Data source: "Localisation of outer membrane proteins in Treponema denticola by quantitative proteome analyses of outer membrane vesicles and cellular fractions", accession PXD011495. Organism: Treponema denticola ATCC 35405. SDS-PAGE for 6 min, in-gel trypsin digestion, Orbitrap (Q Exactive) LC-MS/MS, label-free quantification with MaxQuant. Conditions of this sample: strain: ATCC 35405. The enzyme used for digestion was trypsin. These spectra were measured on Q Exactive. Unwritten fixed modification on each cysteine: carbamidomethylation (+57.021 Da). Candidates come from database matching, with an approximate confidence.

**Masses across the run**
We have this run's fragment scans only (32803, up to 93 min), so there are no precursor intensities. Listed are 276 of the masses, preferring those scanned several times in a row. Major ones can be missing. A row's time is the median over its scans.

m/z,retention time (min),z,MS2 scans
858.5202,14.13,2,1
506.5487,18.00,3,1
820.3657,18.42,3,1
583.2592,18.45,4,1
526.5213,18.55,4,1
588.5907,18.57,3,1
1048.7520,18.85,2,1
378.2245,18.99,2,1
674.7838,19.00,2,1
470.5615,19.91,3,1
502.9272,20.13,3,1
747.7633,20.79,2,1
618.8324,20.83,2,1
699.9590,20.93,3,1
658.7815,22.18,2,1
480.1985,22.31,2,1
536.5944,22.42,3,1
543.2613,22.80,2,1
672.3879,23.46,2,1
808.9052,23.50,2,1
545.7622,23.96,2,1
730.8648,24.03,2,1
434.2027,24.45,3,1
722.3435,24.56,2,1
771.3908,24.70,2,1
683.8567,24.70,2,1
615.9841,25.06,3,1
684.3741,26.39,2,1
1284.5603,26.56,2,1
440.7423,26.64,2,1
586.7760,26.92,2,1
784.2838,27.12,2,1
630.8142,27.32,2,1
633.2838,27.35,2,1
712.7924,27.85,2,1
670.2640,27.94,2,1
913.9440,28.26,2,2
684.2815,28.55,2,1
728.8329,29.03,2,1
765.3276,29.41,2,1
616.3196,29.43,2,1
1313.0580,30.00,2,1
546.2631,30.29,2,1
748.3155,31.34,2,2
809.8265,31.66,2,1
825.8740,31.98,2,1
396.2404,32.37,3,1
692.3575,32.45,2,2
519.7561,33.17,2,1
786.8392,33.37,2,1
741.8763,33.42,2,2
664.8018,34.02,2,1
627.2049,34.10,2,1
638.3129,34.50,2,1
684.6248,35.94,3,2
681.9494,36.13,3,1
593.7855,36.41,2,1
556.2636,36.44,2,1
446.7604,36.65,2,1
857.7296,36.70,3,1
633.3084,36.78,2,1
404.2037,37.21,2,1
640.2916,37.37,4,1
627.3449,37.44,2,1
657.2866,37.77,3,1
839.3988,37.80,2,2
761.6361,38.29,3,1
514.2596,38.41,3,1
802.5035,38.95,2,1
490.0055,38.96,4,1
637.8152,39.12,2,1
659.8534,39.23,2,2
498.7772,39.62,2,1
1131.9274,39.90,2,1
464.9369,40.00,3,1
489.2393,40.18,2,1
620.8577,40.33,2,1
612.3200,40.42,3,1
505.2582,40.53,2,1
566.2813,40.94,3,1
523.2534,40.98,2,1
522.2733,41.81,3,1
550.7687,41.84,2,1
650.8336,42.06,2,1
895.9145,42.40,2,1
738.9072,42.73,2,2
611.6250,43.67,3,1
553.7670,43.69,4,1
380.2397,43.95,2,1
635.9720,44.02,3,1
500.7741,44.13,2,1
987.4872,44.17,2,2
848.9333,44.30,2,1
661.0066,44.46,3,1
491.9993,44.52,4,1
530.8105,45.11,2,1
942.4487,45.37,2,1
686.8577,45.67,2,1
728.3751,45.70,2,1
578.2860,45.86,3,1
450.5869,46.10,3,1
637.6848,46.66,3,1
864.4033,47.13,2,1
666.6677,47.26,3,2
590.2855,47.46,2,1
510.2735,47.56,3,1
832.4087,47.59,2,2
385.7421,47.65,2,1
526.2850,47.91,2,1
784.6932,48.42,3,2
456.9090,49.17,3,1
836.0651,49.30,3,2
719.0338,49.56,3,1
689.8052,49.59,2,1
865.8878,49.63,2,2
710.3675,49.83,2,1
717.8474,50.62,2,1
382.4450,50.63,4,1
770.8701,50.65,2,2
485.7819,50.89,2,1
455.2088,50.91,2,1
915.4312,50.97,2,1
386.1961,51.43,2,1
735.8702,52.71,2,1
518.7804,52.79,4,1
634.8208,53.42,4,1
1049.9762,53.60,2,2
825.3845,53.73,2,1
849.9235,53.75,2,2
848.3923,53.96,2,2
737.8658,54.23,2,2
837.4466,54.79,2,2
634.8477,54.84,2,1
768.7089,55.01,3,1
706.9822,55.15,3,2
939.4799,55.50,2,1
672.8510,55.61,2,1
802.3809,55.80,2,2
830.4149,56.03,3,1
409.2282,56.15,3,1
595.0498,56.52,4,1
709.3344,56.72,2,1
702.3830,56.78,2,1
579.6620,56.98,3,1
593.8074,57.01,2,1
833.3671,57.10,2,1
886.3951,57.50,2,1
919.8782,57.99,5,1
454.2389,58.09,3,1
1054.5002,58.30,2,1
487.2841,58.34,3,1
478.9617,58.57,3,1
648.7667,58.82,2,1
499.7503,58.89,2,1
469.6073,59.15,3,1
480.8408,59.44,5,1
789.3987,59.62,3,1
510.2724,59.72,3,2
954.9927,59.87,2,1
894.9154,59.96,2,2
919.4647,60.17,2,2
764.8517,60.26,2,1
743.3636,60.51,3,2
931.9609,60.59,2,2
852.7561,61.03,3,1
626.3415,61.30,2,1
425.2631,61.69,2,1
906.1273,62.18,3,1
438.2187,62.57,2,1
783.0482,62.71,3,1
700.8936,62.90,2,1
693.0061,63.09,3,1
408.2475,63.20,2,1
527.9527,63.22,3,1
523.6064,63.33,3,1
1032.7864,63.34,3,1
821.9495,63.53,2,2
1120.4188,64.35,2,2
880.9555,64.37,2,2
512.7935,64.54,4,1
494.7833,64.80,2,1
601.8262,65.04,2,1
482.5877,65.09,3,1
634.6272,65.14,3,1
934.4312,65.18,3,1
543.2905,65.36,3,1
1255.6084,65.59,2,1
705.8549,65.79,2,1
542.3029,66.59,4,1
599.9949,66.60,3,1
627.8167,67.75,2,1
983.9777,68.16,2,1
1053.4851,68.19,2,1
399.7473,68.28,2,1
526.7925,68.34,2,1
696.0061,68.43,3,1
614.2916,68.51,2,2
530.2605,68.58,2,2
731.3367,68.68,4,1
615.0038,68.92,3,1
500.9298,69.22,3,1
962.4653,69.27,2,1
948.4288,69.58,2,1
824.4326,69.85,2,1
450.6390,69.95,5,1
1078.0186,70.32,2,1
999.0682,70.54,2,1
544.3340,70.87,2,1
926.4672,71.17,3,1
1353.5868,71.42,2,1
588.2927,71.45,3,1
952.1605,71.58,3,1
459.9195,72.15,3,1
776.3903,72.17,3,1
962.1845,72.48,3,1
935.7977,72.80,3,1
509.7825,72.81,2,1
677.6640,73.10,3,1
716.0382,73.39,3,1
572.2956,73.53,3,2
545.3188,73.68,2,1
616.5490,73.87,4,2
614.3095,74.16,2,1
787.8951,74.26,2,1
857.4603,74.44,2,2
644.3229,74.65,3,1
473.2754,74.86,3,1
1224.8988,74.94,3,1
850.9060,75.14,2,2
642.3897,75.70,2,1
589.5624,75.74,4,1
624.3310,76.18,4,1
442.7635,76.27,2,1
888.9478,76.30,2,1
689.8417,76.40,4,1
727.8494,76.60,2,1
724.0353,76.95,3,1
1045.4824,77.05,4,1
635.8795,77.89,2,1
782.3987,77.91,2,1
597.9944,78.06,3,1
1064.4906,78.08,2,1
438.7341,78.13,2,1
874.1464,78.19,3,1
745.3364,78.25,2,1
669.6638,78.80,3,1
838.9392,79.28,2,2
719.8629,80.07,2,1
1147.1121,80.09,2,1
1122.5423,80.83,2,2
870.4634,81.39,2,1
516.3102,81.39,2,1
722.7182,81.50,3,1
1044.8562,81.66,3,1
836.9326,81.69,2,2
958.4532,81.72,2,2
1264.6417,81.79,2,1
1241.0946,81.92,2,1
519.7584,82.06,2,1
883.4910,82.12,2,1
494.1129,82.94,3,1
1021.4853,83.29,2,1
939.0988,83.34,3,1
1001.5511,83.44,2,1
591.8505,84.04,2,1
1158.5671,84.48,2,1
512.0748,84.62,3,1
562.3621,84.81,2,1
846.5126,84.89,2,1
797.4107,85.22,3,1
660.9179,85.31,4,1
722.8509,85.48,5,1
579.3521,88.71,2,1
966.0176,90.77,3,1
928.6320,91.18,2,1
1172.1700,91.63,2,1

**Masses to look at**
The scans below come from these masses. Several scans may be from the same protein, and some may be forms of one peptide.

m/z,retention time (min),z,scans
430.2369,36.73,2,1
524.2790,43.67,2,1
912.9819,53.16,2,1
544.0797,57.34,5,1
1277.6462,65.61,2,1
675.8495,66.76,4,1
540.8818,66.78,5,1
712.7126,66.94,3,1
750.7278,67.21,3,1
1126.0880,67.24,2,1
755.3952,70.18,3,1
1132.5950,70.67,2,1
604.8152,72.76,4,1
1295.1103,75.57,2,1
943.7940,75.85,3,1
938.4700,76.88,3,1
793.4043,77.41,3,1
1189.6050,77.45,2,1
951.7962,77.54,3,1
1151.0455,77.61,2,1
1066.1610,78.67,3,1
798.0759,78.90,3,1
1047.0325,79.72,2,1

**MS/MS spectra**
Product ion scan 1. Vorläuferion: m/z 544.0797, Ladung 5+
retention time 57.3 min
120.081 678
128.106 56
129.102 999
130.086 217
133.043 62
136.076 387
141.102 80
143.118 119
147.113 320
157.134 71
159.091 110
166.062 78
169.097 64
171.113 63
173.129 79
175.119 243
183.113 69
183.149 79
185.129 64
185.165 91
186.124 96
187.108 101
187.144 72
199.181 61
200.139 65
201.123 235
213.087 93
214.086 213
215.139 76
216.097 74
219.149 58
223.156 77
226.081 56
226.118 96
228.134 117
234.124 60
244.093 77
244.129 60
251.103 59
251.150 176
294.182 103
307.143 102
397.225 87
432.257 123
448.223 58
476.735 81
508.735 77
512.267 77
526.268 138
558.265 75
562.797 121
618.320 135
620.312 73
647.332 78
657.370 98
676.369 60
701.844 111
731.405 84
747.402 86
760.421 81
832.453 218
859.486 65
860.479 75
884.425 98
Peak identities: 175.119 is y(1) | 432.257 is y(3) | 618.320 is y(5) | 731.405 is y(6) | 832.453 is y(7) | 508.735 is b(9)++ | 558.265 is b(10)++ | 647.332 is b(6)-H2O | 884.425 is b(16)-H2O++ | 120.081 is imm F
Ranking:
* HGKDINFM(ox)GVIVTNENVTLADKER 0.90
From: Glycine reductase complex proprotein GrdE2 (grdE-2, Q73KU7)

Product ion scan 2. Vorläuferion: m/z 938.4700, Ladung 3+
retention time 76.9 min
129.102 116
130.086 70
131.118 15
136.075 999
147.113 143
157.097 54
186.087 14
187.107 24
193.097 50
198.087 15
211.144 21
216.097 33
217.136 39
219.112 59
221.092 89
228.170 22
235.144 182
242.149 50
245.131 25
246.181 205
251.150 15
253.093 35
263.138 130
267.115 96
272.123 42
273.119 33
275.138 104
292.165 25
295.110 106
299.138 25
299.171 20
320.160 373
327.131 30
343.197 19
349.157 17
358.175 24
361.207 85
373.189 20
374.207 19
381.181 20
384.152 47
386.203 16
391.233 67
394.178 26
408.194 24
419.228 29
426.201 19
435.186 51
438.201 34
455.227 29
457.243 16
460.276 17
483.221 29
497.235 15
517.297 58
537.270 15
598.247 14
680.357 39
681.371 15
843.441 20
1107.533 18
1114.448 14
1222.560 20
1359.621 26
Peak identities: 147.113 is y(1) | 246.181 is y(2) | 361.207 is y(3) | 460.276 is y(4) | 517.297 is y(5) | 680.357 is y(6) | 1107.533 is y(9) | 1222.560 is y(10) | 1359.621 is y(11) | 157.097 is b(2) | 320.160 is b(3) | 419.228 is b(4) | 130.086 is y(1)-NH3 | 228.170 is y(2)-H2O | 343.197 is y(3)-H2O | 129.102 is a(2) | 292.165 is a(3) | 391.233 is a(4) | 186.087 is internal QG | 193.097 is internal GY-CO | 198.087 is internal QS-H2O | 216.097 is internal QS | 217.136 is internal ML-CO | 221.092 is internal GY | 235.144 is internal YV-CO | 242.149 is internal LQ | 245.131 is internal ML | 251.150 is internal LH | 253.093 is internal HD | 263.138 is internal YV | 267.115 is internal YM-CO | 272.123 is internal GVD | 273.119 is internal SQG | 295.110 is internal YM | 299.138 is internal YY-CO | 299.171 is internal QGL | 327.131 is internal YY | 373.189 is internal MLQ | 384.152 is internal YYG | 386.203 is internal SQGL | 394.178 is internal VYM | 408.194 is internal YML | 426.201 is internal YVY | 435.186 is internal YGVD | 457.243 is internal LQSQ | 483.221 is internal GYVY | 136.075 is imm Y
Ranking:
* VGYVYMLQSQGLLHDTYYYGVDVK as its M+2 isotope 0.90
From: Glycine reductase complex proprotein GrdE2 (grdE-2, Q73KU7)

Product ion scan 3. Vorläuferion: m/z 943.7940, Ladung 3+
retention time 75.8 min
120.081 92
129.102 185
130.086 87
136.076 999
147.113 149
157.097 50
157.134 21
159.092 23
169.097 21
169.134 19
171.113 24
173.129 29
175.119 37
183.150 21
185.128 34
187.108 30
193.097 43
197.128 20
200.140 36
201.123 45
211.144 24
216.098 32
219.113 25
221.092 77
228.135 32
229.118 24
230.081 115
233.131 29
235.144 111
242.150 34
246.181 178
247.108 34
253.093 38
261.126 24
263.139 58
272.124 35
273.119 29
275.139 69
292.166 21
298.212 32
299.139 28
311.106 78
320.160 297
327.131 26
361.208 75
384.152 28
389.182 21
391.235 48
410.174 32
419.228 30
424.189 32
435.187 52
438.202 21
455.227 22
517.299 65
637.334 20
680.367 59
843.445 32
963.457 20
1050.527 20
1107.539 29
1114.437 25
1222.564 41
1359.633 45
Peak identities: 147.113 is y(1) | 246.181 is y(2) | 361.208 is y(3) | 517.299 is y(5) | 680.367 is y(6) | 1107.539 is y(9) | 1222.564 is y(10) | 1359.633 is y(11) | 157.097 is b(2) | 320.160 is b(3) | 419.228 is b(4) | 130.086 is y(1)-NH3 | 129.102 is a(2) | 292.166 is a(3) | 391.235 is a(4) | 171.113 is internal GL | 193.097 is internal GY-CO | 216.098 is internal QS | 221.092 is internal GY | 233.131 is internal M(ox)L-CO | 235.144 is internal YV-CO | 242.150 is internal LQ | 253.093 is internal HD | 261.126 is internal M(ox)L | 263.139 is internal YV | 272.124 is internal GVD | 273.119 is internal SQG | 299.139 is internal YY-CO | 311.106 is internal YM(ox) | 327.131 is internal YY | 410.174 is internal VYM(ox) | 424.189 is internal YM(ox)L | 435.187 is internal YGVD | 136.076 is imm Y
Ranking:
* VGYVYM(ox)LQSQGLLHDTYYYGVDVK as its M+2 isotope 0.85
From: Glycine reductase complex proprotein GrdE2 (grdE-2, Q73KU7)

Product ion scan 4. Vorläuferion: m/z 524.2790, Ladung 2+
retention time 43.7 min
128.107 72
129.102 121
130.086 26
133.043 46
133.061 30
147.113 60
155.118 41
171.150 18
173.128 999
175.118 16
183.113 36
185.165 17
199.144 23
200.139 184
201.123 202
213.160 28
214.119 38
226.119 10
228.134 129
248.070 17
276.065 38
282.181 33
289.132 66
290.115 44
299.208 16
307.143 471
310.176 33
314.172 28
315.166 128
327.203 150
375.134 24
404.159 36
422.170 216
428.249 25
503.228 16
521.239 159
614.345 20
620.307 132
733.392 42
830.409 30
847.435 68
Peak identities: 147.113 is y(1) | 307.143 is y(2) | 422.170 is y(3) | 521.239 is y(4) | 620.307 is y(5) | 733.392 is y(6) | 847.435 is y(7) | 201.123 is b(2) | 315.166 is b(3) | 428.249 is b(4) | 129.102 is y(1)-H2O | 130.086 is y(1)-NH3 | 289.132 is y(2)-H2O | 290.115 is y(2)-NH3 | 404.159 is y(3)-H2O | 503.228 is y(4)-H2O | 830.409 is y(7)-NH3 | 183.113 is b(2)-H2O | 173.128 is a(2) | 171.150 is internal VV-CO | 185.165 is internal LV-CO | 199.144 is internal VV | 200.139 is internal NL-CO | 213.160 is internal LV | 214.119 is internal VN | 228.134 is internal NL | 248.070 is internal DC-CO | 276.065 is internal DC | 314.172 is internal VVD | 327.203 is internal VNL | 375.134 is internal VDC | 133.043 is imm C(cam)
Ranking:
* TVNLVVDCK 0.99
From: Glycine reductase complex proprotein GrdE2 (grdE-2, Q73KU7)

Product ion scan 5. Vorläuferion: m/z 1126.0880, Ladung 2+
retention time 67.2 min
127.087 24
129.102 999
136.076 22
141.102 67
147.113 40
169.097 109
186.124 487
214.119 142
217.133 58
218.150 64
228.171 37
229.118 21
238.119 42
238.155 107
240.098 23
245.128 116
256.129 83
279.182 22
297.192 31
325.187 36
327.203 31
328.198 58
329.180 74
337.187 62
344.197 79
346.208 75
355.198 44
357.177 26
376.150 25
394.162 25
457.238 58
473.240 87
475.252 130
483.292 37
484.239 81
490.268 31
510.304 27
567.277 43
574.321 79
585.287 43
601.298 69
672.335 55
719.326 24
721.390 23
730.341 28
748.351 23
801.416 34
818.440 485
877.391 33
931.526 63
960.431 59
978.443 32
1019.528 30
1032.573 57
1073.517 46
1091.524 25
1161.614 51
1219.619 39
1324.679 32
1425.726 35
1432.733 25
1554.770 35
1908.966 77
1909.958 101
Peak identities: 147.113 is y(1) | 218.150 is y(2) | 346.208 is y(3) | 475.252 is y(4) | 574.321 is y(5) | 721.390 is y(6) | 818.440 is y(7) | 931.526 is y(8) | 1032.573 is y(9) | 1161.614 is y(10) | 1324.679 is y(11) | 1425.726 is y(12) | 1554.770 is y(13) | 1908.966 is y(17) | 214.119 is b(2) | 510.304 is b(5) | 1432.733 is b(13) | 129.102 is y(1)-H2O | 328.198 is y(3)-H2O | 329.180 is y(3)-NH3 | 457.238 is y(4)-H2O | 801.416 is y(7)-NH3 | 325.187 is b(3)-NH3 | 186.124 is a(2) | 141.102 is internal PA-CO | 169.097 is internal PA | 217.133 is internal PF-CO | 228.171 is internal VK | 229.118 is internal VE | 238.119 is internal PAS-H2O | 245.128 is internal PF | 256.129 is internal PAS | 297.192 is internal KPA | 344.197 is internal PFV | 355.198 is internal PASV | 357.177 is internal VEQ | 376.150 is internal ETY-H2O | 394.162 is internal ETY | 473.240 is internal PFVE | 484.239 is internal PASVE | 585.287 is internal PASVET | 601.298 is internal PFVEQ | 672.335 is internal PFVEQA | 136.076 is imm Y | 1909.958 is y(17) M+1
Ranking:
* NVKPASVETYETLPFVEQAK as its M+1 isotope 0.99
From: Glycine reductase complex proprotein GrdE2 (grdE-2, Q73KU7)

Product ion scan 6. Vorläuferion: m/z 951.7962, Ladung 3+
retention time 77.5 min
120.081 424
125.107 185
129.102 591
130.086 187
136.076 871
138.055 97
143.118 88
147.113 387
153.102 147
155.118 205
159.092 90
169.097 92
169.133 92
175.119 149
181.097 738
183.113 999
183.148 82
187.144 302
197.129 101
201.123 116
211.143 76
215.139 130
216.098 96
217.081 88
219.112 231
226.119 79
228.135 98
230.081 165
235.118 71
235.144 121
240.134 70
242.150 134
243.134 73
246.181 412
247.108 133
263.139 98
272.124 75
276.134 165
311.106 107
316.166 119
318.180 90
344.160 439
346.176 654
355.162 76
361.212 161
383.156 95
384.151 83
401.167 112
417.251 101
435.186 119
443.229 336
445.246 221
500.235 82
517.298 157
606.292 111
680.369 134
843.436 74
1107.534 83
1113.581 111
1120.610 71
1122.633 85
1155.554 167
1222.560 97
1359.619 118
Peak identities: 147.113 is y(1) | 246.181 is y(2) | 361.212 is y(3) | 517.298 is y(5) | 680.369 is y(6) | 1107.534 is y(9) | 1222.560 is y(10) | 1359.619 is y(11) | 183.113 is b(2) | 346.176 is b(3) | 445.246 is b(4) | 129.102 is y(1)-H2O | 130.086 is y(1)-NH3 | 155.118 is a(2) | 318.180 is a(3) | 417.251 is a(4) | 272.124 is internal GVD | 435.186 is internal YGVD | 136.076 is imm Y
Ranking:
* (+26)-VGYVYM(ox)LQSQGLLHDTYYYGVDVK 0.85
From: Glycine reductase complex proprotein GrdE2 (grdE-2, Q73KU7)

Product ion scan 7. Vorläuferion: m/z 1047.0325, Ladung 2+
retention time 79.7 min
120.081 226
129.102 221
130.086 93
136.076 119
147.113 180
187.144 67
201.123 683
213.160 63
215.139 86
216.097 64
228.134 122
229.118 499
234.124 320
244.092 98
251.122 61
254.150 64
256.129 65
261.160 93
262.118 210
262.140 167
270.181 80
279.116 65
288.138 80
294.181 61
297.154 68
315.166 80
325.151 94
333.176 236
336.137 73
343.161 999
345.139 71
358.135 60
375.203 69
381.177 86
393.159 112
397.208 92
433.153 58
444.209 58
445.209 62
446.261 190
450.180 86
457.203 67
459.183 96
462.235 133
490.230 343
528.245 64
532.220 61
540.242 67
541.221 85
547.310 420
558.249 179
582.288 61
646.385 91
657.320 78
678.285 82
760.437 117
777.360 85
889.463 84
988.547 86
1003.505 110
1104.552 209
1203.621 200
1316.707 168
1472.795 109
Peak identities: 147.113 is y(1) | 262.140 is y(2) | 333.176 is y(3) | 446.261 is y(4) | 547.310 is y(5) | 889.463 is y(8) | 1003.505 is y(9) | 1104.552 is y(10) | 1203.621 is y(11) | 1316.707 is y(12) | 1472.795 is y(14) | 229.118 is b(2) | 343.161 is b(3) | 490.230 is b(4) | 678.285 is b(6) | 777.360 is b(7) | 129.102 is y(1)-H2O | 130.086 is y(1)-NH3 | 325.151 is b(3)-H2O | 201.123 is a(2) | 315.166 is a(3) | 462.235 is a(4) | 187.144 is internal TL-CO | 213.160 is internal VI | 215.139 is internal TL | 216.097 is internal TN | 228.134 is internal IN | 234.124 is internal NF-CO | 244.092 is internal NE | 251.122 is internal FM-CO | 262.118 is internal NF | 270.181 is internal GVI | 279.116 is internal FM | 288.138 is internal MGV | 336.137 is internal FMG | 345.139 is internal TNE | 358.135 is internal NEN | 375.203 is internal INF | 393.159 is internal NFM | 444.209 is internal VTNE | 450.180 is internal NFMG | 457.203 is internal NENV | 459.183 is internal TNEN | 120.081 is imm F
Ranking:
* DINFMGVIVTNENVTLADK 0.99
From: Glycine reductase complex proprotein GrdE2 (grdE-2, Q73KU7)

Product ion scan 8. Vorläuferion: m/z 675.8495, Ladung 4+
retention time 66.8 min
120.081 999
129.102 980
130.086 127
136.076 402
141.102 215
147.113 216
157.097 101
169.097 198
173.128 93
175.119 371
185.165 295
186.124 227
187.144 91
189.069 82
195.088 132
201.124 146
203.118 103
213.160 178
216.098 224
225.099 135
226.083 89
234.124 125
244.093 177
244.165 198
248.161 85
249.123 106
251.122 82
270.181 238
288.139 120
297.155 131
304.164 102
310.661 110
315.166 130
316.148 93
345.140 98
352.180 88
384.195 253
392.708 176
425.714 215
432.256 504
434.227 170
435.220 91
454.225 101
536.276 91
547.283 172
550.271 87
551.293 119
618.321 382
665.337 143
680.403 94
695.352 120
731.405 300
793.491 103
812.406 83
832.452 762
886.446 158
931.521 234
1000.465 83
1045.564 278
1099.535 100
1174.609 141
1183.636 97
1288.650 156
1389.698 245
Relative to scan 1, the neutral mass is about 15.99 Da lighter. Recurring here: scan 1's y(1), y(3), y(5), y(6) and y(7). Moved by the same mass, divided by the ion's charge: that scan's b(10)++ to 550.271.
Peak identities: 175.119 is y(1) | 304.164 is y(2) | 432.256 is y(3) | 547.283 is y(4) | 618.321 is y(5) | 731.405 is y(6) | 832.452 is y(7) | 931.521 is y(8) | 1045.564 is y(9) | 1174.609 is y(10) | 1288.650 is y(11) | 1389.698 is y(12) | 695.352 is y(12)++ | 195.088 is b(2) | 551.293 is b(5) | 665.337 is b(6) | 812.406 is b(7) | 1000.465 is b(9) | 1099.535 is b(10) | 550.271 is b(10)++ | 129.102 is internal GV-CO | 157.097 is internal GV | 173.128 is internal VT-CO | 185.165 is internal VI-CO | 186.124 is internal GK | 189.069 is internal MG | 201.124 is internal VT | 213.160 is internal VI | 216.098 is internal TN | 226.083 is internal NE-H2O | 244.093 is internal NE | 270.181 is internal GVI | 288.139 is internal MGV | 297.155 is internal VTN-H2O | 315.166 is internal VTN | 345.140 is internal TNE | 120.081 is imm F
Ranking:
* HGKDINFMGVIVTNENVTLADKER 0.99
From: Glycine reductase complex proprotein GrdE2 (grdE-2, Q73KU7)

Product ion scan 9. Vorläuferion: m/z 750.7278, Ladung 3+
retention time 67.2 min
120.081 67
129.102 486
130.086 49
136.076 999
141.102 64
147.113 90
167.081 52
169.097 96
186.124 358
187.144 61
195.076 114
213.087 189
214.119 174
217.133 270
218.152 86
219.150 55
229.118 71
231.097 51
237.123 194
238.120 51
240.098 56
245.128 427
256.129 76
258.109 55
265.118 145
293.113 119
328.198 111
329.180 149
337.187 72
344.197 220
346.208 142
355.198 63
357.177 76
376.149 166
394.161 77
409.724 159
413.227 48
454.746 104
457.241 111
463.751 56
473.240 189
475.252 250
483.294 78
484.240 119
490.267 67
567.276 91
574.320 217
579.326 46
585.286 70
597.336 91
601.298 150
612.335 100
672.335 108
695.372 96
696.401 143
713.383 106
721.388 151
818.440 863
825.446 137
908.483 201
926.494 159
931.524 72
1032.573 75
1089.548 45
Peak identities: 147.113 is y(1) | 218.152 is y(2) | 346.208 is y(3) | 475.252 is y(4) | 574.320 is y(5) | 721.388 is y(6) | 818.440 is y(7) | 409.724 is y(7)++ | 931.524 is y(8) | 1032.573 is y(9) | 214.119 is b(2) | 597.336 is b(6) | 696.401 is b(7) | 825.446 is b(8) | 413.227 is b(8)++ | 926.494 is b(9) | 463.751 is b(9)++ | 1089.548 is b(10) | 129.102 is y(1)-H2O | 130.086 is y(1)-NH3 | 328.198 is y(3)-H2O | 329.180 is y(3)-NH3 | 457.241 is y(4)-H2O | 579.326 is b(6)-H2O | 908.483 is b(9)-H2O | 454.746 is b(9)-H2O++ | 186.124 is a(2) | 141.102 is internal PA-CO | 169.097 is internal PA | 213.087 is internal ET-H2O | 217.133 is internal PF-CO | 229.118 is internal VE | 231.097 is internal ET | 237.123 is internal TY-CO | 238.120 is internal PAS-H2O | 240.098 is internal EQ-H2O | 245.128 is internal PF | 256.129 is internal PAS | 258.109 is internal EQ | 265.118 is internal TY | 293.113 is internal YE | 344.197 is internal PFV | 355.198 is internal PASV | 357.177 is internal VEQ | 376.149 is internal ETY-H2O | 394.161 is internal ETY | 473.240 is internal PFVE | 484.240 is internal PASVE | 585.286 is internal PASVET | 601.298 is internal PFVEQ | 672.335 is internal PFVEQA | 120.081 is imm F | 136.076 is imm Y
Ranking:
* NVKPASVETYETLPFVEQAK 0.99
From: Glycine reductase complex proprotein GrdE2 (grdE-2, Q73KU7)

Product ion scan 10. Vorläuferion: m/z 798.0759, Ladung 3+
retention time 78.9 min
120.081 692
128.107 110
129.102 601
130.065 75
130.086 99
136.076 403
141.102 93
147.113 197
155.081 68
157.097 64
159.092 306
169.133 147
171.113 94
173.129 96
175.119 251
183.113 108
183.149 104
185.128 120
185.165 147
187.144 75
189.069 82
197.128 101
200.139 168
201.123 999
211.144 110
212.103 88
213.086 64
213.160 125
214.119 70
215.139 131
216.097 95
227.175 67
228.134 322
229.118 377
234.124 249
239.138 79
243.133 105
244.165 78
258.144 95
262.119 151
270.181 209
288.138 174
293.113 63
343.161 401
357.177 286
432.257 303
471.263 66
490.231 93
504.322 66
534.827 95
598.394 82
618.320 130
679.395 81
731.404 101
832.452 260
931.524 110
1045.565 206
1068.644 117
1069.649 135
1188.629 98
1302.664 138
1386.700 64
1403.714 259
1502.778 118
Against scan 7, the neutral mass is about 299.16 Da heavier. The peaks in common include scan 7's b(2), b(3) and b(4). Shifted by that mass: scan 7's y(8) to 1188.629 (y(10) here), y(9) to 1302.664 (y(11) here), y(10) to 1403.714 (y(12) here), y(11) to 1502.778 (y(13) here).
Peak identities: 175.119 is y(1) | 432.257 is y(3) | 618.320 is y(5) | 731.404 is y(6) | 832.452 is y(7) | 931.524 is y(8) | 1045.565 is y(9) | 1188.629 is y(10) | 1302.664 is y(11) | 1403.714 is y(12) | 1502.778 is y(13) | 229.118 is b(2) | 343.161 is b(3) | 490.231 is b(4) | 201.123 is a(2) | 129.102 is internal GV-CO | 157.097 is internal GV | 185.128 is internal LA | 185.165 is internal VI-CO | 187.144 is internal TL-CO | 189.069 is internal MG | 197.128 is internal TL-H2O | 200.139 is internal IN-CO | 213.160 is internal VI | 214.119 is internal NV | 215.139 is internal TL | 216.097 is internal TN | 228.134 is internal IN | 234.124 is internal NF-CO | 258.144 is internal KE | 262.119 is internal NF | 270.181 is internal GVI | 288.138 is internal MGV | 357.177 is internal E(me)NV | 120.081 is imm F
Ranking:
* DINFMGVIVTNE(me)NVTLADKER 0.90
From: Glycine reductase complex proprotein GrdE2 (grdE-2, Q73KU7)

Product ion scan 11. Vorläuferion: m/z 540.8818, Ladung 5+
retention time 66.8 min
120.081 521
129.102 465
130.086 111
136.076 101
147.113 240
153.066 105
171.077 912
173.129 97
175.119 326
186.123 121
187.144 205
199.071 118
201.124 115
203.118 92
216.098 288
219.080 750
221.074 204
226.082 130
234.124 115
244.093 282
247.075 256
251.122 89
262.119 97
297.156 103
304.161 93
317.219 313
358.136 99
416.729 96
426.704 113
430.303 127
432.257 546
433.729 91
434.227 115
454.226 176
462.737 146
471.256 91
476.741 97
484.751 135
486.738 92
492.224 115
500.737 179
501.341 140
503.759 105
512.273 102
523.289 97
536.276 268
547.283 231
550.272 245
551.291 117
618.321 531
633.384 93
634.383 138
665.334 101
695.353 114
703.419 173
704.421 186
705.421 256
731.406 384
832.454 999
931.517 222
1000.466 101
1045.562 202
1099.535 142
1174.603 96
The same neutral mass as scan 8, at another charge and at about the same time. The peaks in common include scan 8's y(4), y(5), y(6), y(7), y(8), y(9), y(10) and y(12)++.
Peak identities: 175.119 is y(1) | 304.161 is y(2) | 432.257 is y(3) | 547.283 is y(4) | 618.321 is y(5) | 731.406 is y(6) | 832.454 is y(7) | 416.729 is y(7)++ | 931.517 is y(8) | 1045.562 is y(9) | 523.289 is y(9)++ | 1174.603 is y(10) | 695.353 is y(12)++ | 551.291 is b(5) | 665.334 is b(6) | 1000.466 is b(9) | 500.737 is b(9)++ | 1099.535 is b(10) | 550.272 is b(10)++ | 492.224 is b(9)-NH3++ | 173.129 is internal VT-CO | 186.123 is internal GK | 201.124 is internal VT | 216.098 is internal TN | 226.082 is internal NE-H2O | 234.124 is internal NF-CO | 244.093 is internal NE | 262.119 is internal NF | 358.136 is internal NEN | 471.256 is internal KDIN | 120.081 is imm F
Ranking:
* HGKDINFMGVIVTNENVTLADKER 0.99
From: Glycine reductase complex proprotein GrdE2 (grdE-2, Q73KU7)
Another precursor seems to contribute: DMEAMAIGLK (2+, m/z 539.77): 147.113 is y(1) | 247.075 is b(2) | 317.219 is y(3) | 430.303 is y(4) | 501.341 is y(5) | 703.419 is y(7)

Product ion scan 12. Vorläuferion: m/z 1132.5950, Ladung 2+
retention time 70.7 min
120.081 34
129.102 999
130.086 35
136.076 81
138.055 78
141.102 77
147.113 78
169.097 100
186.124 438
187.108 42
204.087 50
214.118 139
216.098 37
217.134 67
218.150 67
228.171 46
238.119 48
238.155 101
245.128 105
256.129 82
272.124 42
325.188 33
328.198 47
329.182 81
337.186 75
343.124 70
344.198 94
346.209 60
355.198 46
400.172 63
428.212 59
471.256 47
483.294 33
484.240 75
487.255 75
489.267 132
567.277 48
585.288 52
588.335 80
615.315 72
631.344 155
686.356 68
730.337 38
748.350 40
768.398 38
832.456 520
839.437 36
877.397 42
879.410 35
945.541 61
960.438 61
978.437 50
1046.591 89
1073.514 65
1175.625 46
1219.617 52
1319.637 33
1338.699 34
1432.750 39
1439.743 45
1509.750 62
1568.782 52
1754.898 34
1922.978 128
Relative to scan 9, this peptide measures about 14.01 Da heavier. Shared peaks include that scan's b(2), y(1), y(2) and y(3). Moved by the same mass: scan 9's y(4) to 489.267, y(5) to 588.335, y(7) to 832.456, y(8) to 945.541, y(9) to 1046.591.
Peak identities: 147.113 is y(1) | 218.150 is y(2) | 346.209 is y(3) | 489.267 is y(4) | 588.335 is y(5) | 832.456 is y(7) | 945.541 is y(8) | 1046.591 is y(9) | 1175.625 is y(10) | 1338.699 is y(11) | 1439.743 is y(12) | 1568.782 is y(13) | 1754.898 is y(15) | 1922.978 is y(17) | 214.118 is b(2) | 1319.637 is b(12) | 129.102 is y(1)-H2O | 130.086 is y(1)-NH3 | 328.198 is y(3)-H2O | 329.182 is y(3)-NH3 | 471.256 is y(4)-H2O | 325.188 is b(3)-NH3 | 186.124 is a(2) | 141.102 is internal PA-CO | 169.097 is internal PA | 187.108 is internal SV | 217.134 is internal PF-CO | 228.171 is internal VK | 238.119 is internal PAS-H2O | 245.128 is internal PF | 256.129 is internal PAS | 272.124 is internal E(me)Q | 344.198 is internal PFV | 355.198 is internal PASV | 484.240 is internal PASVE | 487.255 is internal PFVE(me) | 585.288 is internal PASVET | 615.315 is internal PFVE(me)Q | 120.081 is imm F | 136.076 is imm Y
Ranking:
* NVKPASVETYETLPFVE(me)QAK 0.90
From: Glycine reductase complex proprotein GrdE2 (grdE-2, Q73KU7)

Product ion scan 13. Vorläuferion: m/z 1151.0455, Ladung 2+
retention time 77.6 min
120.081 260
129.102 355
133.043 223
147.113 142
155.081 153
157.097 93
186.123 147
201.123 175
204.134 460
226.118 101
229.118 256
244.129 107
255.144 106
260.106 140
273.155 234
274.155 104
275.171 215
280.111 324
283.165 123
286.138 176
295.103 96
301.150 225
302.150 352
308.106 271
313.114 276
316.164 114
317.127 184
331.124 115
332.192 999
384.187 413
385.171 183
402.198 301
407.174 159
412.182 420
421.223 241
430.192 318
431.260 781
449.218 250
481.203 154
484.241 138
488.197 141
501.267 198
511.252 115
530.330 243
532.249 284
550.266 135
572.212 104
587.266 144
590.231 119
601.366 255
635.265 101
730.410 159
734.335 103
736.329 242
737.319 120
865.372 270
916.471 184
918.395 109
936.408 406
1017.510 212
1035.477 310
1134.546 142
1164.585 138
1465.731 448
Peak identities: 147.113 is y(1) | 204.134 is y(2) | 275.171 is y(3) | 332.192 is y(4) | 431.260 is y(5) | 530.330 is y(6) | 601.366 is y(7) | 730.410 is y(8) | 916.471 is y(10) | 1017.510 is y(11) | 1164.585 is y(12) | 1465.731 is y(15) | 229.118 is b(2) | 286.138 is b(3) | 430.192 is b(5) | 129.102 is y(1)-H2O | 186.123 is y(2)-H2O | 412.182 is b(5)-H2O | 511.252 is b(6)-H2O | 201.123 is a(2) | 402.198 is a(5) | 155.081 is internal PG | 157.097 is internal GV | 226.118 is internal SGV-H2O | 244.129 is internal SGV | 260.106 is internal VC | 280.111 is internal CF-CO | 301.150 is internal GSGV | 302.150 is internal FPG | 308.106 is internal CF | 317.127 is internal GVC | 331.124 is internal EGSG | 407.174 is internal VCF | 449.218 is internal FPGF | 550.266 is internal PGFFT | 120.081 is imm F | 133.043 is imm C(cam)
Ranking:
* VEGSGVCFPGFFTGEEAVVGAGK 0.99
From: Glycine reductase complex proprotein GrdE2 (grdE-2, Q73KU7)

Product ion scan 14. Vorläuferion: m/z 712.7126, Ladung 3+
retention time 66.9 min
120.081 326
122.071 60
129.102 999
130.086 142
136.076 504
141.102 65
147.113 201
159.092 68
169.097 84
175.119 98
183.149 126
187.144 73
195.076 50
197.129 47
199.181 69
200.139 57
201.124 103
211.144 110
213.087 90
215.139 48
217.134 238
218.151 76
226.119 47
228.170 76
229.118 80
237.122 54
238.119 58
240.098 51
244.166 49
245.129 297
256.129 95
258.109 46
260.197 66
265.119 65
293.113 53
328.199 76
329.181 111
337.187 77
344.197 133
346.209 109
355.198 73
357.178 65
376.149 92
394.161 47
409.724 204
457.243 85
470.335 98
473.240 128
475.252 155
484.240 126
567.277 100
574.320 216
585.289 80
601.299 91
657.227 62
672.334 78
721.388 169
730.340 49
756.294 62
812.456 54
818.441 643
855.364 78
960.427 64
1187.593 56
Against scan 9, the neutral mass is about 114.05 Da lighter. The peaks in common include that scan's y(1), y(2), y(3), y(4), y(5), y(6), y(7) and y(7)++. Shifted by that mass: scan 9's b(9) to 812.456 (b(8) here).
Peak identities: 147.113 is y(1) | 218.151 is y(2) | 346.209 is y(3) | 475.252 is y(4) | 574.320 is y(5) | 721.388 is y(6) | 818.441 is y(7) | 409.724 is y(7)++ | 228.170 is b(2) | 812.456 is b(8) | 129.102 is y(1)-H2O | 130.086 is y(1)-NH3 | 200.139 is y(2)-H2O | 201.124 is y(2)-NH3 | 328.199 is y(3)-H2O | 329.181 is y(3)-NH3 | 457.243 is y(4)-H2O | 211.144 is b(2)-NH3 | 1187.593 is b(11)-H2O | 141.102 is internal PA-CO | 169.097 is internal PA | 187.144 is internal TL-CO | 197.129 is internal TL-H2O | 215.139 is internal TL | 217.134 is internal PF-CO | 229.118 is internal VE | 237.122 is internal TY-CO | 238.119 is internal PAS-H2O | 240.098 is internal EQ-H2O | 245.129 is internal PF | 256.129 is internal PAS | 258.109 is internal EQ | 265.119 is internal TY | 293.113 is internal YE | 344.197 is internal PFV | 355.198 is internal PASV | 357.178 is internal VEQ | 376.149 is internal ETY-H2O | 394.161 is internal ETY | 473.240 is internal PFVE | 484.240 is internal PASVE | 585.289 is internal PASVET | 601.299 is internal PFVEQ | 672.334 is internal PFVEQA | 120.081 is imm F | 136.076 is imm Y
Ranking:
* VKPASVETYETLPFVEQAK 0.99
From: Glycine reductase complex proprotein GrdE2 (grdE-2, Q73KU7)

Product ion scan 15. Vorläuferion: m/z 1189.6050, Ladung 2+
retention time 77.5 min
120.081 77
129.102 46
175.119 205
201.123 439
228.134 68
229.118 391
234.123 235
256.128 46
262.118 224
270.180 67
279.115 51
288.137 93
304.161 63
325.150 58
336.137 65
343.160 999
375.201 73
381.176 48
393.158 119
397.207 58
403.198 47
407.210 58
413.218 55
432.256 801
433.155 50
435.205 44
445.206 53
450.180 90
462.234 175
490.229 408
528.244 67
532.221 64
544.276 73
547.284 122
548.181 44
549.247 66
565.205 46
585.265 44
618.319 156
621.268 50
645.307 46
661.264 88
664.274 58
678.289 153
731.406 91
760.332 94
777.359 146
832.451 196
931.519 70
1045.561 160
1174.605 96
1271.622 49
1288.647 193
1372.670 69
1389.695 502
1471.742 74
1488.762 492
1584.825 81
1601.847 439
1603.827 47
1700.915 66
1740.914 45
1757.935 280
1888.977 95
Against scan 10, the neutral mass is about 14.01 Da lighter. The peaks in common include that scan's b(4), y(1), y(3), y(5), y(6), y(7), y(8) and y(9). Shifted by that mass: scan 10's y(10) to 1174.605, y(11) to 1288.647, y(12) to 1389.695, y(13) to 1488.762.
Peak identities: 175.119 is y(1) | 304.161 is y(2) | 432.256 is y(3) | 547.284 is y(4) | 618.319 is y(5) | 731.406 is y(6) | 832.451 is y(7) | 931.519 is y(8) | 1045.561 is y(9) | 1174.605 is y(10) | 1288.647 is y(11) | 1389.695 is y(12) | 1488.762 is y(13) | 1601.847 is y(14) | 1700.915 is y(15) | 1757.935 is y(16) | 1888.977 is y(17) | 229.118 is b(2) | 343.160 is b(3) | 490.229 is b(4) | 621.268 is b(5) | 678.289 is b(6) | 777.359 is b(7) | 1271.622 is y(11)-NH3 | 1372.670 is y(12)-NH3 | 1471.742 is y(13)-NH3 | 1584.825 is y(14)-NH3 | 1740.914 is y(16)-NH3 | 325.150 is b(3)-H2O | 661.264 is b(6)-NH3 | 760.332 is b(7)-NH3 | 201.123 is a(2) | 462.234 is a(4) | 228.134 is internal IN | 234.123 is internal NF-CO | 262.118 is internal NF | 270.180 is internal GVI | 279.115 is internal FM | 288.137 is internal MGV | 336.137 is internal FMG | 375.201 is internal INF | 393.158 is internal NFM | 435.205 is internal FMGV | 450.180 is internal NFMG | 120.081 is imm F
Ranking:
* DINFMGVIVTNENVTLADKER 0.99
From: Glycine reductase complex proprotein GrdE2 (grdE-2, Q73KU7)

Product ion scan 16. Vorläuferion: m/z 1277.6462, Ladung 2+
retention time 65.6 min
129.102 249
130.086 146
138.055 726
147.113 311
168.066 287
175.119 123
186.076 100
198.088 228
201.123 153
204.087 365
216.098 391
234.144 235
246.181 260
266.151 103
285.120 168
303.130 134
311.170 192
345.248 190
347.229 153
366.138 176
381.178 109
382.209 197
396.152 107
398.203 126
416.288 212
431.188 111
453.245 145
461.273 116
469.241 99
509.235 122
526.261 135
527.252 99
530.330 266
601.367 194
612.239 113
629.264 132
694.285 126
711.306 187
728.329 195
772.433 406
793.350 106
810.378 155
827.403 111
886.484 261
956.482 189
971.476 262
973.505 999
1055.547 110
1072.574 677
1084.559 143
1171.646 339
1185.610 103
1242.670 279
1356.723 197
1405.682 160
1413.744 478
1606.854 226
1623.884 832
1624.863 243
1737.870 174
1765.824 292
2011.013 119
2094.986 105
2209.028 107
Peak identities: 147.113 is y(1) | 246.181 is y(2) | 345.248 is y(3) | 416.288 is y(4) | 530.330 is y(5) | 601.367 is y(6) | 772.433 is y(8) | 973.505 is y(10) | 1072.574 is y(11) | 1171.646 is y(12) | 1242.670 is y(13) | 1356.723 is y(14) | 1413.744 is y(15) | 1623.884 is y(17) | 2011.013 is y(21) | 216.098 is b(3) | 431.188 is b(5) | 129.102 is y(1)-H2O | 130.086 is y(1)-NH3 | 956.482 is y(10)-NH3 | 1055.547 is y(11)-NH3 | 1606.854 is y(17)-NH3 | 198.088 is b(3)-H2O | 526.261 is b(6)-H2O | 527.252 is b(6)-NH3 | 1765.824 is b(19)-NH3 | 201.123 is internal SL | 285.120 is internal SQS-H2O | 303.130 is internal SQS | 382.209 is internal NPLG | 453.245 is internal PLGNA
Ranking:
* GASQSLADSNPLGNAVVSNGNANAVVK 0.98
From: Glycine reductase complex proprotein GrdE2 (grdE-2, Q73KU7)

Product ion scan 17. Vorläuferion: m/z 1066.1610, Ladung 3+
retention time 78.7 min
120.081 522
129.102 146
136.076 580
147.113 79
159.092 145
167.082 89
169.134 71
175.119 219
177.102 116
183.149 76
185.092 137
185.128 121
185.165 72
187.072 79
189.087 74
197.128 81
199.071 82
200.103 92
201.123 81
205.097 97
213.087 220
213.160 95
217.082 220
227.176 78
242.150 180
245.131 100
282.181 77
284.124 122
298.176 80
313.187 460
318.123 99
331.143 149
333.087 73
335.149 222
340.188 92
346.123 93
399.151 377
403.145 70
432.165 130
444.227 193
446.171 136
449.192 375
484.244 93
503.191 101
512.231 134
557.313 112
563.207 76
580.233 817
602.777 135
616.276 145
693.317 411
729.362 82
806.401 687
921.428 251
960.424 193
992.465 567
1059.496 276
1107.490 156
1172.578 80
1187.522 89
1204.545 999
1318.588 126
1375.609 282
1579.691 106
Peak identities: 175.119 is y(1) | 335.149 is y(2) | 449.192 is y(3) | 580.233 is y(4) | 693.317 is y(5) | 806.401 is y(6) | 921.428 is y(7) | 992.465 is y(8) | 1107.490 is y(9) | 1204.545 is y(10) | 602.777 is y(10)++ | 1318.588 is y(11) | 1375.609 is y(12) | 1579.691 is y(14) | 185.128 is b(2) | 313.187 is b(3) | 444.227 is b(4) | 557.313 is b(5) | 960.424 is b(9) | 1059.496 is b(10) | 1172.578 is b(11) | 318.123 is y(2)-NH3 | 432.165 is y(3)-NH3 | 563.207 is y(4)-NH3 | 1187.522 is y(10)-NH3 | 177.102 is internal GF-CO | 185.092 is internal PD-CO | 185.165 is internal VI-CO | 187.072 is internal DA | 189.087 is internal SE-CO | 199.071 is internal SE-H2O | 200.103 is internal AQ | 205.097 is internal GF | 213.087 is internal PD | 213.160 is internal VI | 217.082 is internal SE | 227.176 is internal LI | 245.131 is internal ML | 284.124 is internal PDA | 331.143 is internal AQM | 333.087 is internal GCD | 346.123 is internal SEE | 399.151 is internal PDAD | 403.145 is internal SEEG | 446.171 is internal LGCD | 512.231 is internal PDADL | 120.081 is imm F
Ranking:
* LAQMLGCDAVIVSEEGFGNPDADLIMNCR as its M+1 isotope 0.99
From: Glycine reductase complex proprotein GrdE2 (grdE-2, Q73KU7)

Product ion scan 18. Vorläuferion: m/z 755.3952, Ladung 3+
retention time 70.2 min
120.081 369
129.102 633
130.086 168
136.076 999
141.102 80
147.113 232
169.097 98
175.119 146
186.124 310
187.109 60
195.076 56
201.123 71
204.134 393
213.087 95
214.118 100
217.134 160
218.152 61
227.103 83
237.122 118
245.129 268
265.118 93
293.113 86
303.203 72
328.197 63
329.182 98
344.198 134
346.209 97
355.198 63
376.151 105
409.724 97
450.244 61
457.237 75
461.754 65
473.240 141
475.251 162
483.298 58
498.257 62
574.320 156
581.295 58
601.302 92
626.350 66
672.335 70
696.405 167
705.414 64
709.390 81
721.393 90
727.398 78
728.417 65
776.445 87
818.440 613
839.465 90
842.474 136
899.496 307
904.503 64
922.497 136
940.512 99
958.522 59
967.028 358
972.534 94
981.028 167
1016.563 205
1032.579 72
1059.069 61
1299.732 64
Same neutral mass as scan 12, at another charge and at about the same time. A modification may sit on another residue here, which would move the fragments between the two sites. Shared peaks include scan 12's b(2), y(1), y(2) and y(3).
Peak identities: 147.113 is y(1) | 218.152 is y(2) | 346.209 is y(3) | 475.251 is y(4) | 574.320 is y(5) | 721.393 is y(6) | 818.440 is y(7) | 409.724 is y(7)++ | 1032.579 is y(9) | 214.118 is b(2) | 696.405 is b(7) | 839.465 is b(8) | 940.512 is b(9) | 129.102 is y(1)-H2O | 130.086 is y(1)-NH3 | 201.123 is y(2)-NH3 | 328.197 is y(3)-H2O | 329.182 is y(3)-NH3 | 457.237 is y(4)-H2O | 922.497 is b(9)-H2O | 461.754 is b(9)-H2O++ | 186.124 is a(2) | 141.102 is internal PA-CO | 169.097 is internal PA | 187.109 is internal SV | 217.134 is internal PF-CO | 237.122 is internal TY-CO | 245.129 is internal PF | 265.118 is internal TY | 293.113 is internal YE | 344.198 is internal PFV | 355.198 is internal PASV | 473.240 is internal PFVE | 498.257 is internal PASVE(me) | 601.302 is internal PFVEQ | 672.335 is internal PFVEQA | 120.081 is imm F | 136.076 is imm Y
Ranking:
* NVKPASVE(me)TYETLPFVEQAK 0.90
From: Glycine reductase complex proprotein GrdE2 (grdE-2, Q73KU7)

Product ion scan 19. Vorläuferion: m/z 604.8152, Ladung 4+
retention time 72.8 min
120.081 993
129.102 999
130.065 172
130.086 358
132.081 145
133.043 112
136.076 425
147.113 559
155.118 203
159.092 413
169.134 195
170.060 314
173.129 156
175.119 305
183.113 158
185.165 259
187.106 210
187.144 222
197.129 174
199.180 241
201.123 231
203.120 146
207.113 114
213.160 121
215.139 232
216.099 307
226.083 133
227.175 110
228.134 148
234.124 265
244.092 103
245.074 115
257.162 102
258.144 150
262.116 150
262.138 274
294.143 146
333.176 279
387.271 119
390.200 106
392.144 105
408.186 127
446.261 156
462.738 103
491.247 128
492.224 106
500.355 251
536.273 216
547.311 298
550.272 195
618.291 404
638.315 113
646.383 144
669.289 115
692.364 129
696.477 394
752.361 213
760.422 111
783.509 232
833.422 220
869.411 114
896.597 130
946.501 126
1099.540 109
Peak identities: 147.113 is y(1) | 262.138 is y(2) | 333.176 is y(3) | 446.261 is y(4) | 547.311 is y(5) | 646.383 is y(6) | 760.422 is y(7) | 1099.540 is b(10) | 550.272 is b(10)++ | 129.102 is y(1)-H2O | 130.086 is y(1)-NH3 | 492.224 is b(9)-NH3++ | 120.081 is imm F
Ranking:
* HGKDINFMGVIVTNENVTLADK as its M+1 isotope 0.90
From: Glycine reductase complex proprotein GrdE2 (grdE-2, Q73KU7)

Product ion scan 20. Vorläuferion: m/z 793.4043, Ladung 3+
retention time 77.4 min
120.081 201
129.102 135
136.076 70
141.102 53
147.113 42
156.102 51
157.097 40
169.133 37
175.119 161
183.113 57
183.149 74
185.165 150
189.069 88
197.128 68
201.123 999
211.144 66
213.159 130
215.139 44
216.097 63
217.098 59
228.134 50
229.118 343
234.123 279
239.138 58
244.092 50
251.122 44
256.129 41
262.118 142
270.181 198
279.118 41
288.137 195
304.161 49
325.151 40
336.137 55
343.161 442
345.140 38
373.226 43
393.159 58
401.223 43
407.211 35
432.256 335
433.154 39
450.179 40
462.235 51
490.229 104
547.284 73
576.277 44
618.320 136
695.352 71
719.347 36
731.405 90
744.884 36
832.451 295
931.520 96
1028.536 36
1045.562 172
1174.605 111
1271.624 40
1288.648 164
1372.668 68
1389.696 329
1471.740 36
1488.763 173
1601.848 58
Same neutral mass as scan 15, at another charge and at about the same time. Recurring here: scan 15's y(7), y(8), y(9), y(10), y(11), y(12), y(13) and y(14).
Peak identities: 175.119 is y(1) | 304.161 is y(2) | 432.256 is y(3) | 547.284 is y(4) | 618.320 is y(5) | 731.405 is y(6) | 832.451 is y(7) | 931.520 is y(8) | 1045.562 is y(9) | 1174.605 is y(10) | 1288.648 is y(11) | 1389.696 is y(12) | 695.352 is y(12)++ | 1488.763 is y(13) | 744.884 is y(13)++ | 1601.848 is y(14) | 229.118 is b(2) | 343.161 is b(3) | 490.229 is b(4) | 1028.536 is y(9)-NH3 | 1271.624 is y(11)-NH3 | 1372.668 is y(12)-NH3 | 1471.740 is y(13)-NH3 | 325.151 is b(3)-H2O | 201.123 is a(2) | 462.235 is a(4) | 129.102 is internal GV-CO | 157.097 is internal GV | 185.165 is internal VI-CO | 189.069 is internal MG | 197.128 is internal TL-H2O | 213.159 is internal VI | 215.139 is internal TL | 216.097 is internal TN | 228.134 is internal IN | 234.123 is internal NF-CO | 244.092 is internal NE | 251.122 is internal FM-CO | 262.118 is internal NF | 270.181 is internal GVI | 279.118 is internal FM | 288.137 is internal MGV | 336.137 is internal FMG | 345.140 is internal TNE | 393.159 is internal NFM | 401.223 is internal MGVI | 450.179 is internal NFMG | 120.081 is imm F
Ranking:
* DINFMGVIVTNENVTLADKER 0.99
From: Glycine reductase complex proprotein GrdE2 (grdE-2, Q73KU7)

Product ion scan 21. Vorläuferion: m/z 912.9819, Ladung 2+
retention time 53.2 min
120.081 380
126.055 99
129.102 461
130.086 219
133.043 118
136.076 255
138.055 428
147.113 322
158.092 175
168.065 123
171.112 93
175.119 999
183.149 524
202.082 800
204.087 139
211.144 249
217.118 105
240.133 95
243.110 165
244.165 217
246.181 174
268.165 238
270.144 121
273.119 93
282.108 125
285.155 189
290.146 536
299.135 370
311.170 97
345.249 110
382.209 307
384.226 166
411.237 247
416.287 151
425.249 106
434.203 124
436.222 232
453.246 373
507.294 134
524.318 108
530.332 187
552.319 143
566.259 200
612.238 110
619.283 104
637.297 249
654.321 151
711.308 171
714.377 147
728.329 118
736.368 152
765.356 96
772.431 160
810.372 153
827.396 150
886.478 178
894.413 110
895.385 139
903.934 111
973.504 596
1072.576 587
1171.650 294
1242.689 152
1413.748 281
Compared with scan 16, this peptide measures about 729.33 Da lighter. Shared peaks include scan 16's y(4), y(5), y(8), y(10), y(11), y(12), y(13) and y(15).
Peak identities: 147.113 is y(1) | 246.181 is y(2) | 345.249 is y(3) | 416.287 is y(4) | 530.332 is y(5) | 772.431 is y(8) | 886.478 is y(9) | 973.504 is y(10) | 1072.576 is y(11) | 1171.650 is y(12) | 1242.689 is y(13) | 1413.748 is y(15) | 202.082 is b(2) | 299.135 is b(3) | 654.321 is b(7) | 129.102 is y(1)-H2O | 130.086 is y(1)-NH3 | 282.108 is b(3)-NH3 | 566.259 is b(6)-NH3 | 637.297 is b(7)-NH3 | 736.368 is b(8)-NH3 | 243.110 is internal GNA | 268.165 is internal PLG | 285.155 is internal LGN | 382.209 is internal NPLG | 384.226 is internal NAVV | 453.246 is internal PLGNA | 552.319 is internal PLGNAV
Ranking:
* SNPLGNAVVSNGNANAVVK 0.99
From: Glycine reductase complex proprotein GrdE2 (grdE-2, Q73KU7)

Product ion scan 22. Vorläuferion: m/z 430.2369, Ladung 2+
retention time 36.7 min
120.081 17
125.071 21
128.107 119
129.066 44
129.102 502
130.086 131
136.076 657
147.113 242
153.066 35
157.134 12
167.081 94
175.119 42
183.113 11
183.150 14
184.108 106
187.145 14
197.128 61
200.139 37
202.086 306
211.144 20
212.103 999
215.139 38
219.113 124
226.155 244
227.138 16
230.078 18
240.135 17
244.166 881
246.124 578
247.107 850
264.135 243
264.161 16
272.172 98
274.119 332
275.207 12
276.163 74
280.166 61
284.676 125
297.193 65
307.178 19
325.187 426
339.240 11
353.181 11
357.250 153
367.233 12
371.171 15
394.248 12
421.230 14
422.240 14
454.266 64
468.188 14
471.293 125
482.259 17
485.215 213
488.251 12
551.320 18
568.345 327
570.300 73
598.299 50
Peak identities: 147.113 is y(1) | 244.166 is y(2) | 357.250 is y(3) | 471.293 is y(4) | 568.345 is y(5) | 284.676 is y(5)++ | 129.102 is y(1)-H2O | 130.086 is y(1)-NH3 | 226.155 is y(2)-H2O | 227.138 is y(2)-NH3 | 339.240 is y(3)-H2O | 454.266 is y(4)-NH3 | 551.320 is y(5)-NH3 | 276.163 is y(5)-NH3++ | 274.119 is b(2)-H2O | 371.171 is b(3)-H2O | 485.215 is b(4)-H2O | 598.299 is b(5)-H2O | 264.135 is a(2) | 421.230 is prec-H2O++ | 183.150 is internal LP-CO | 184.108 is internal PN-CO | 211.144 is internal LP | 212.103 is internal PN | 325.187 is internal PNL | 422.240 is internal PNLP | 488.251 is internal YPNL | 136.076 is imm Y
Ranking:
* QYPNLPK 0.99
From: Glycine reductase complex proprotein GrdE2 (grdE-2, Q73KU7)

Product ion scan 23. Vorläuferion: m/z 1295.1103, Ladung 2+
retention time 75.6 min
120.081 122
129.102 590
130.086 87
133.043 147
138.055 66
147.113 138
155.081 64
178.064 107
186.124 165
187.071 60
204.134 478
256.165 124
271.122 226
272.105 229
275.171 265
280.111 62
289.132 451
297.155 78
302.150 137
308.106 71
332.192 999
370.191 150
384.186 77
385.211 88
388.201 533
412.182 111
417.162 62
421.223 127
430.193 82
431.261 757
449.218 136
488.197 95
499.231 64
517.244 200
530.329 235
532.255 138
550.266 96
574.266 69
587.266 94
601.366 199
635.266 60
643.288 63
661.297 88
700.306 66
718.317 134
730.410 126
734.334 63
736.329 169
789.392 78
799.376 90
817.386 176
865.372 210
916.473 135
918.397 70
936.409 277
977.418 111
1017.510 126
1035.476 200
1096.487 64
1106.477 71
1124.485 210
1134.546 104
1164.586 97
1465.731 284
Against scan 13, the neutral mass is about 288.13 Da heavier. Recurring here: that scan's y(4), y(5), y(6), y(7), y(8), y(10), y(12) and y(15). Moved by the same mass: scan 13's b(2) to 517.244 (b(4) here), b(3) to 574.266 (b(5) here), b(5) to 718.317 (b(7) here).
Peak identities: 147.113 is y(1) | 204.134 is y(2) | 275.171 is y(3) | 332.192 is y(4) | 431.261 is y(5) | 530.329 is y(6) | 601.366 is y(7) | 730.410 is y(8) | 916.473 is y(10) | 1164.586 is y(12) | 1465.731 is y(15) | 289.132 is b(2) | 388.201 is b(3) | 517.244 is b(4) | 574.266 is b(5) | 661.297 is b(6) | 718.317 is b(7) | 817.386 is b(8) | 977.418 is b(9) | 1124.485 is b(10) | 129.102 is y(1)-H2O | 130.086 is y(1)-NH3 | 186.124 is y(2)-H2O | 271.122 is b(2)-H2O | 272.105 is b(2)-NH3 | 370.191 is b(3)-H2O | 499.231 is b(4)-H2O | 643.288 is b(6)-H2O | 700.306 is b(7)-H2O | 799.376 is b(8)-H2O | 1106.477 is b(10)-H2O | 133.043 is a(1) | 789.392 is a(8) | 1096.487 is a(10) | 155.081 is internal PG | 187.071 is internal EG | 256.165 is internal VVG | 280.111 is internal CF-CO | 302.150 is internal FPG | 308.106 is internal CF | 417.162 is internal TGEE | 449.218 is internal FPGF | 550.266 is internal PGFFT | 120.081 is imm F
Ranking:
* CKVEGSGVCFPGFFTGEEAVVGAGK 0.99
From: Glycine reductase complex proprotein GrdE2 (grdE-2, Q73KU7)

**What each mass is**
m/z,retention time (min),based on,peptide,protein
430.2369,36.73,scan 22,QYPNLPK,grdE-2
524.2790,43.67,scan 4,TVNLVVDCK,grdE-2
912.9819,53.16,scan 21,SNPLGNAVVSNGNANAVVK,grdE-2
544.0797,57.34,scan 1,HGKDINFM(ox)GVIVTNENVTLADKER,grdE-2
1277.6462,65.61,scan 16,GASQSLADSNPLGNAVVSNGNANAVVK,grdE-2
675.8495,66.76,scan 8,HGKDINFMGVIVTNENVTLADKER,grdE-2
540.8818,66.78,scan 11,HGKDINFMGVIVTNENVTLADKER,grdE-2
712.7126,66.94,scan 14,VKPASVETYETLPFVEQAK,grdE-2
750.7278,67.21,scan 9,NVKPASVETYETLPFVEQAK,grdE-2
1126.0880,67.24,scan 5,NVKPASVETYETLPFVEQAK as its M+1 isotope,grdE-2
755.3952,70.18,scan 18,NVKPASVE(me)TYETLPFVEQAK,grdE-2
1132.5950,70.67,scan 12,NVKPASVETYETLPFVE(me)QAK,grdE-2
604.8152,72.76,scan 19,HGKDINFMGVIVTNENVTLADK as its M+1 isotope,grdE-2
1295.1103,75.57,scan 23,CKVEGSGVCFPGFFTGEEAVVGAGK,grdE-2
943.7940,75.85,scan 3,VGYVYM(ox)LQSQGLLHDTYYYGVDVK as its M+2 isotope,grdE-2
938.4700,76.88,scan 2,VGYVYMLQSQGLLHDTYYYGVDVK as its M+2 isotope,grdE-2
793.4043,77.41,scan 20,DINFMGVIVTNENVTLADKER,grdE-2
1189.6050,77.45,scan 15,DINFMGVIVTNENVTLADKER,grdE-2
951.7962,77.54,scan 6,(+26)-VGYVYM(ox)LQSQGLLHDTYYYGVDVK,grdE-2
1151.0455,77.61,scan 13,VEGSGVCFPGFFTGEEAVVGAGK,grdE-2
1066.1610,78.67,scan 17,LAQMLGCDAVIVSEEGFGNPDADLIMNCR as its M+1 isotope,grdE-2
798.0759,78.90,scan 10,DINFMGVIVTNE(me)NVTLADKER,grdE-2
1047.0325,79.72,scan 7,DINFMGVIVTNENVTLADK,grdE-2

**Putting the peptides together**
- Scans 1, 2, 3, 4, 5, 6, 7, 8, 9, 10, 11, 12, 13, 14, 15, 16, 17, 18, 19, 20, 21, 22 and 23: 14 peptides of Glycine reductase complex proprotein GrdE2 (grdE-2, Q73KU7). These scans cover residues 70-94, 132-140, 171-221, 268-291, 299-327 and 348-374 of its 429 residues.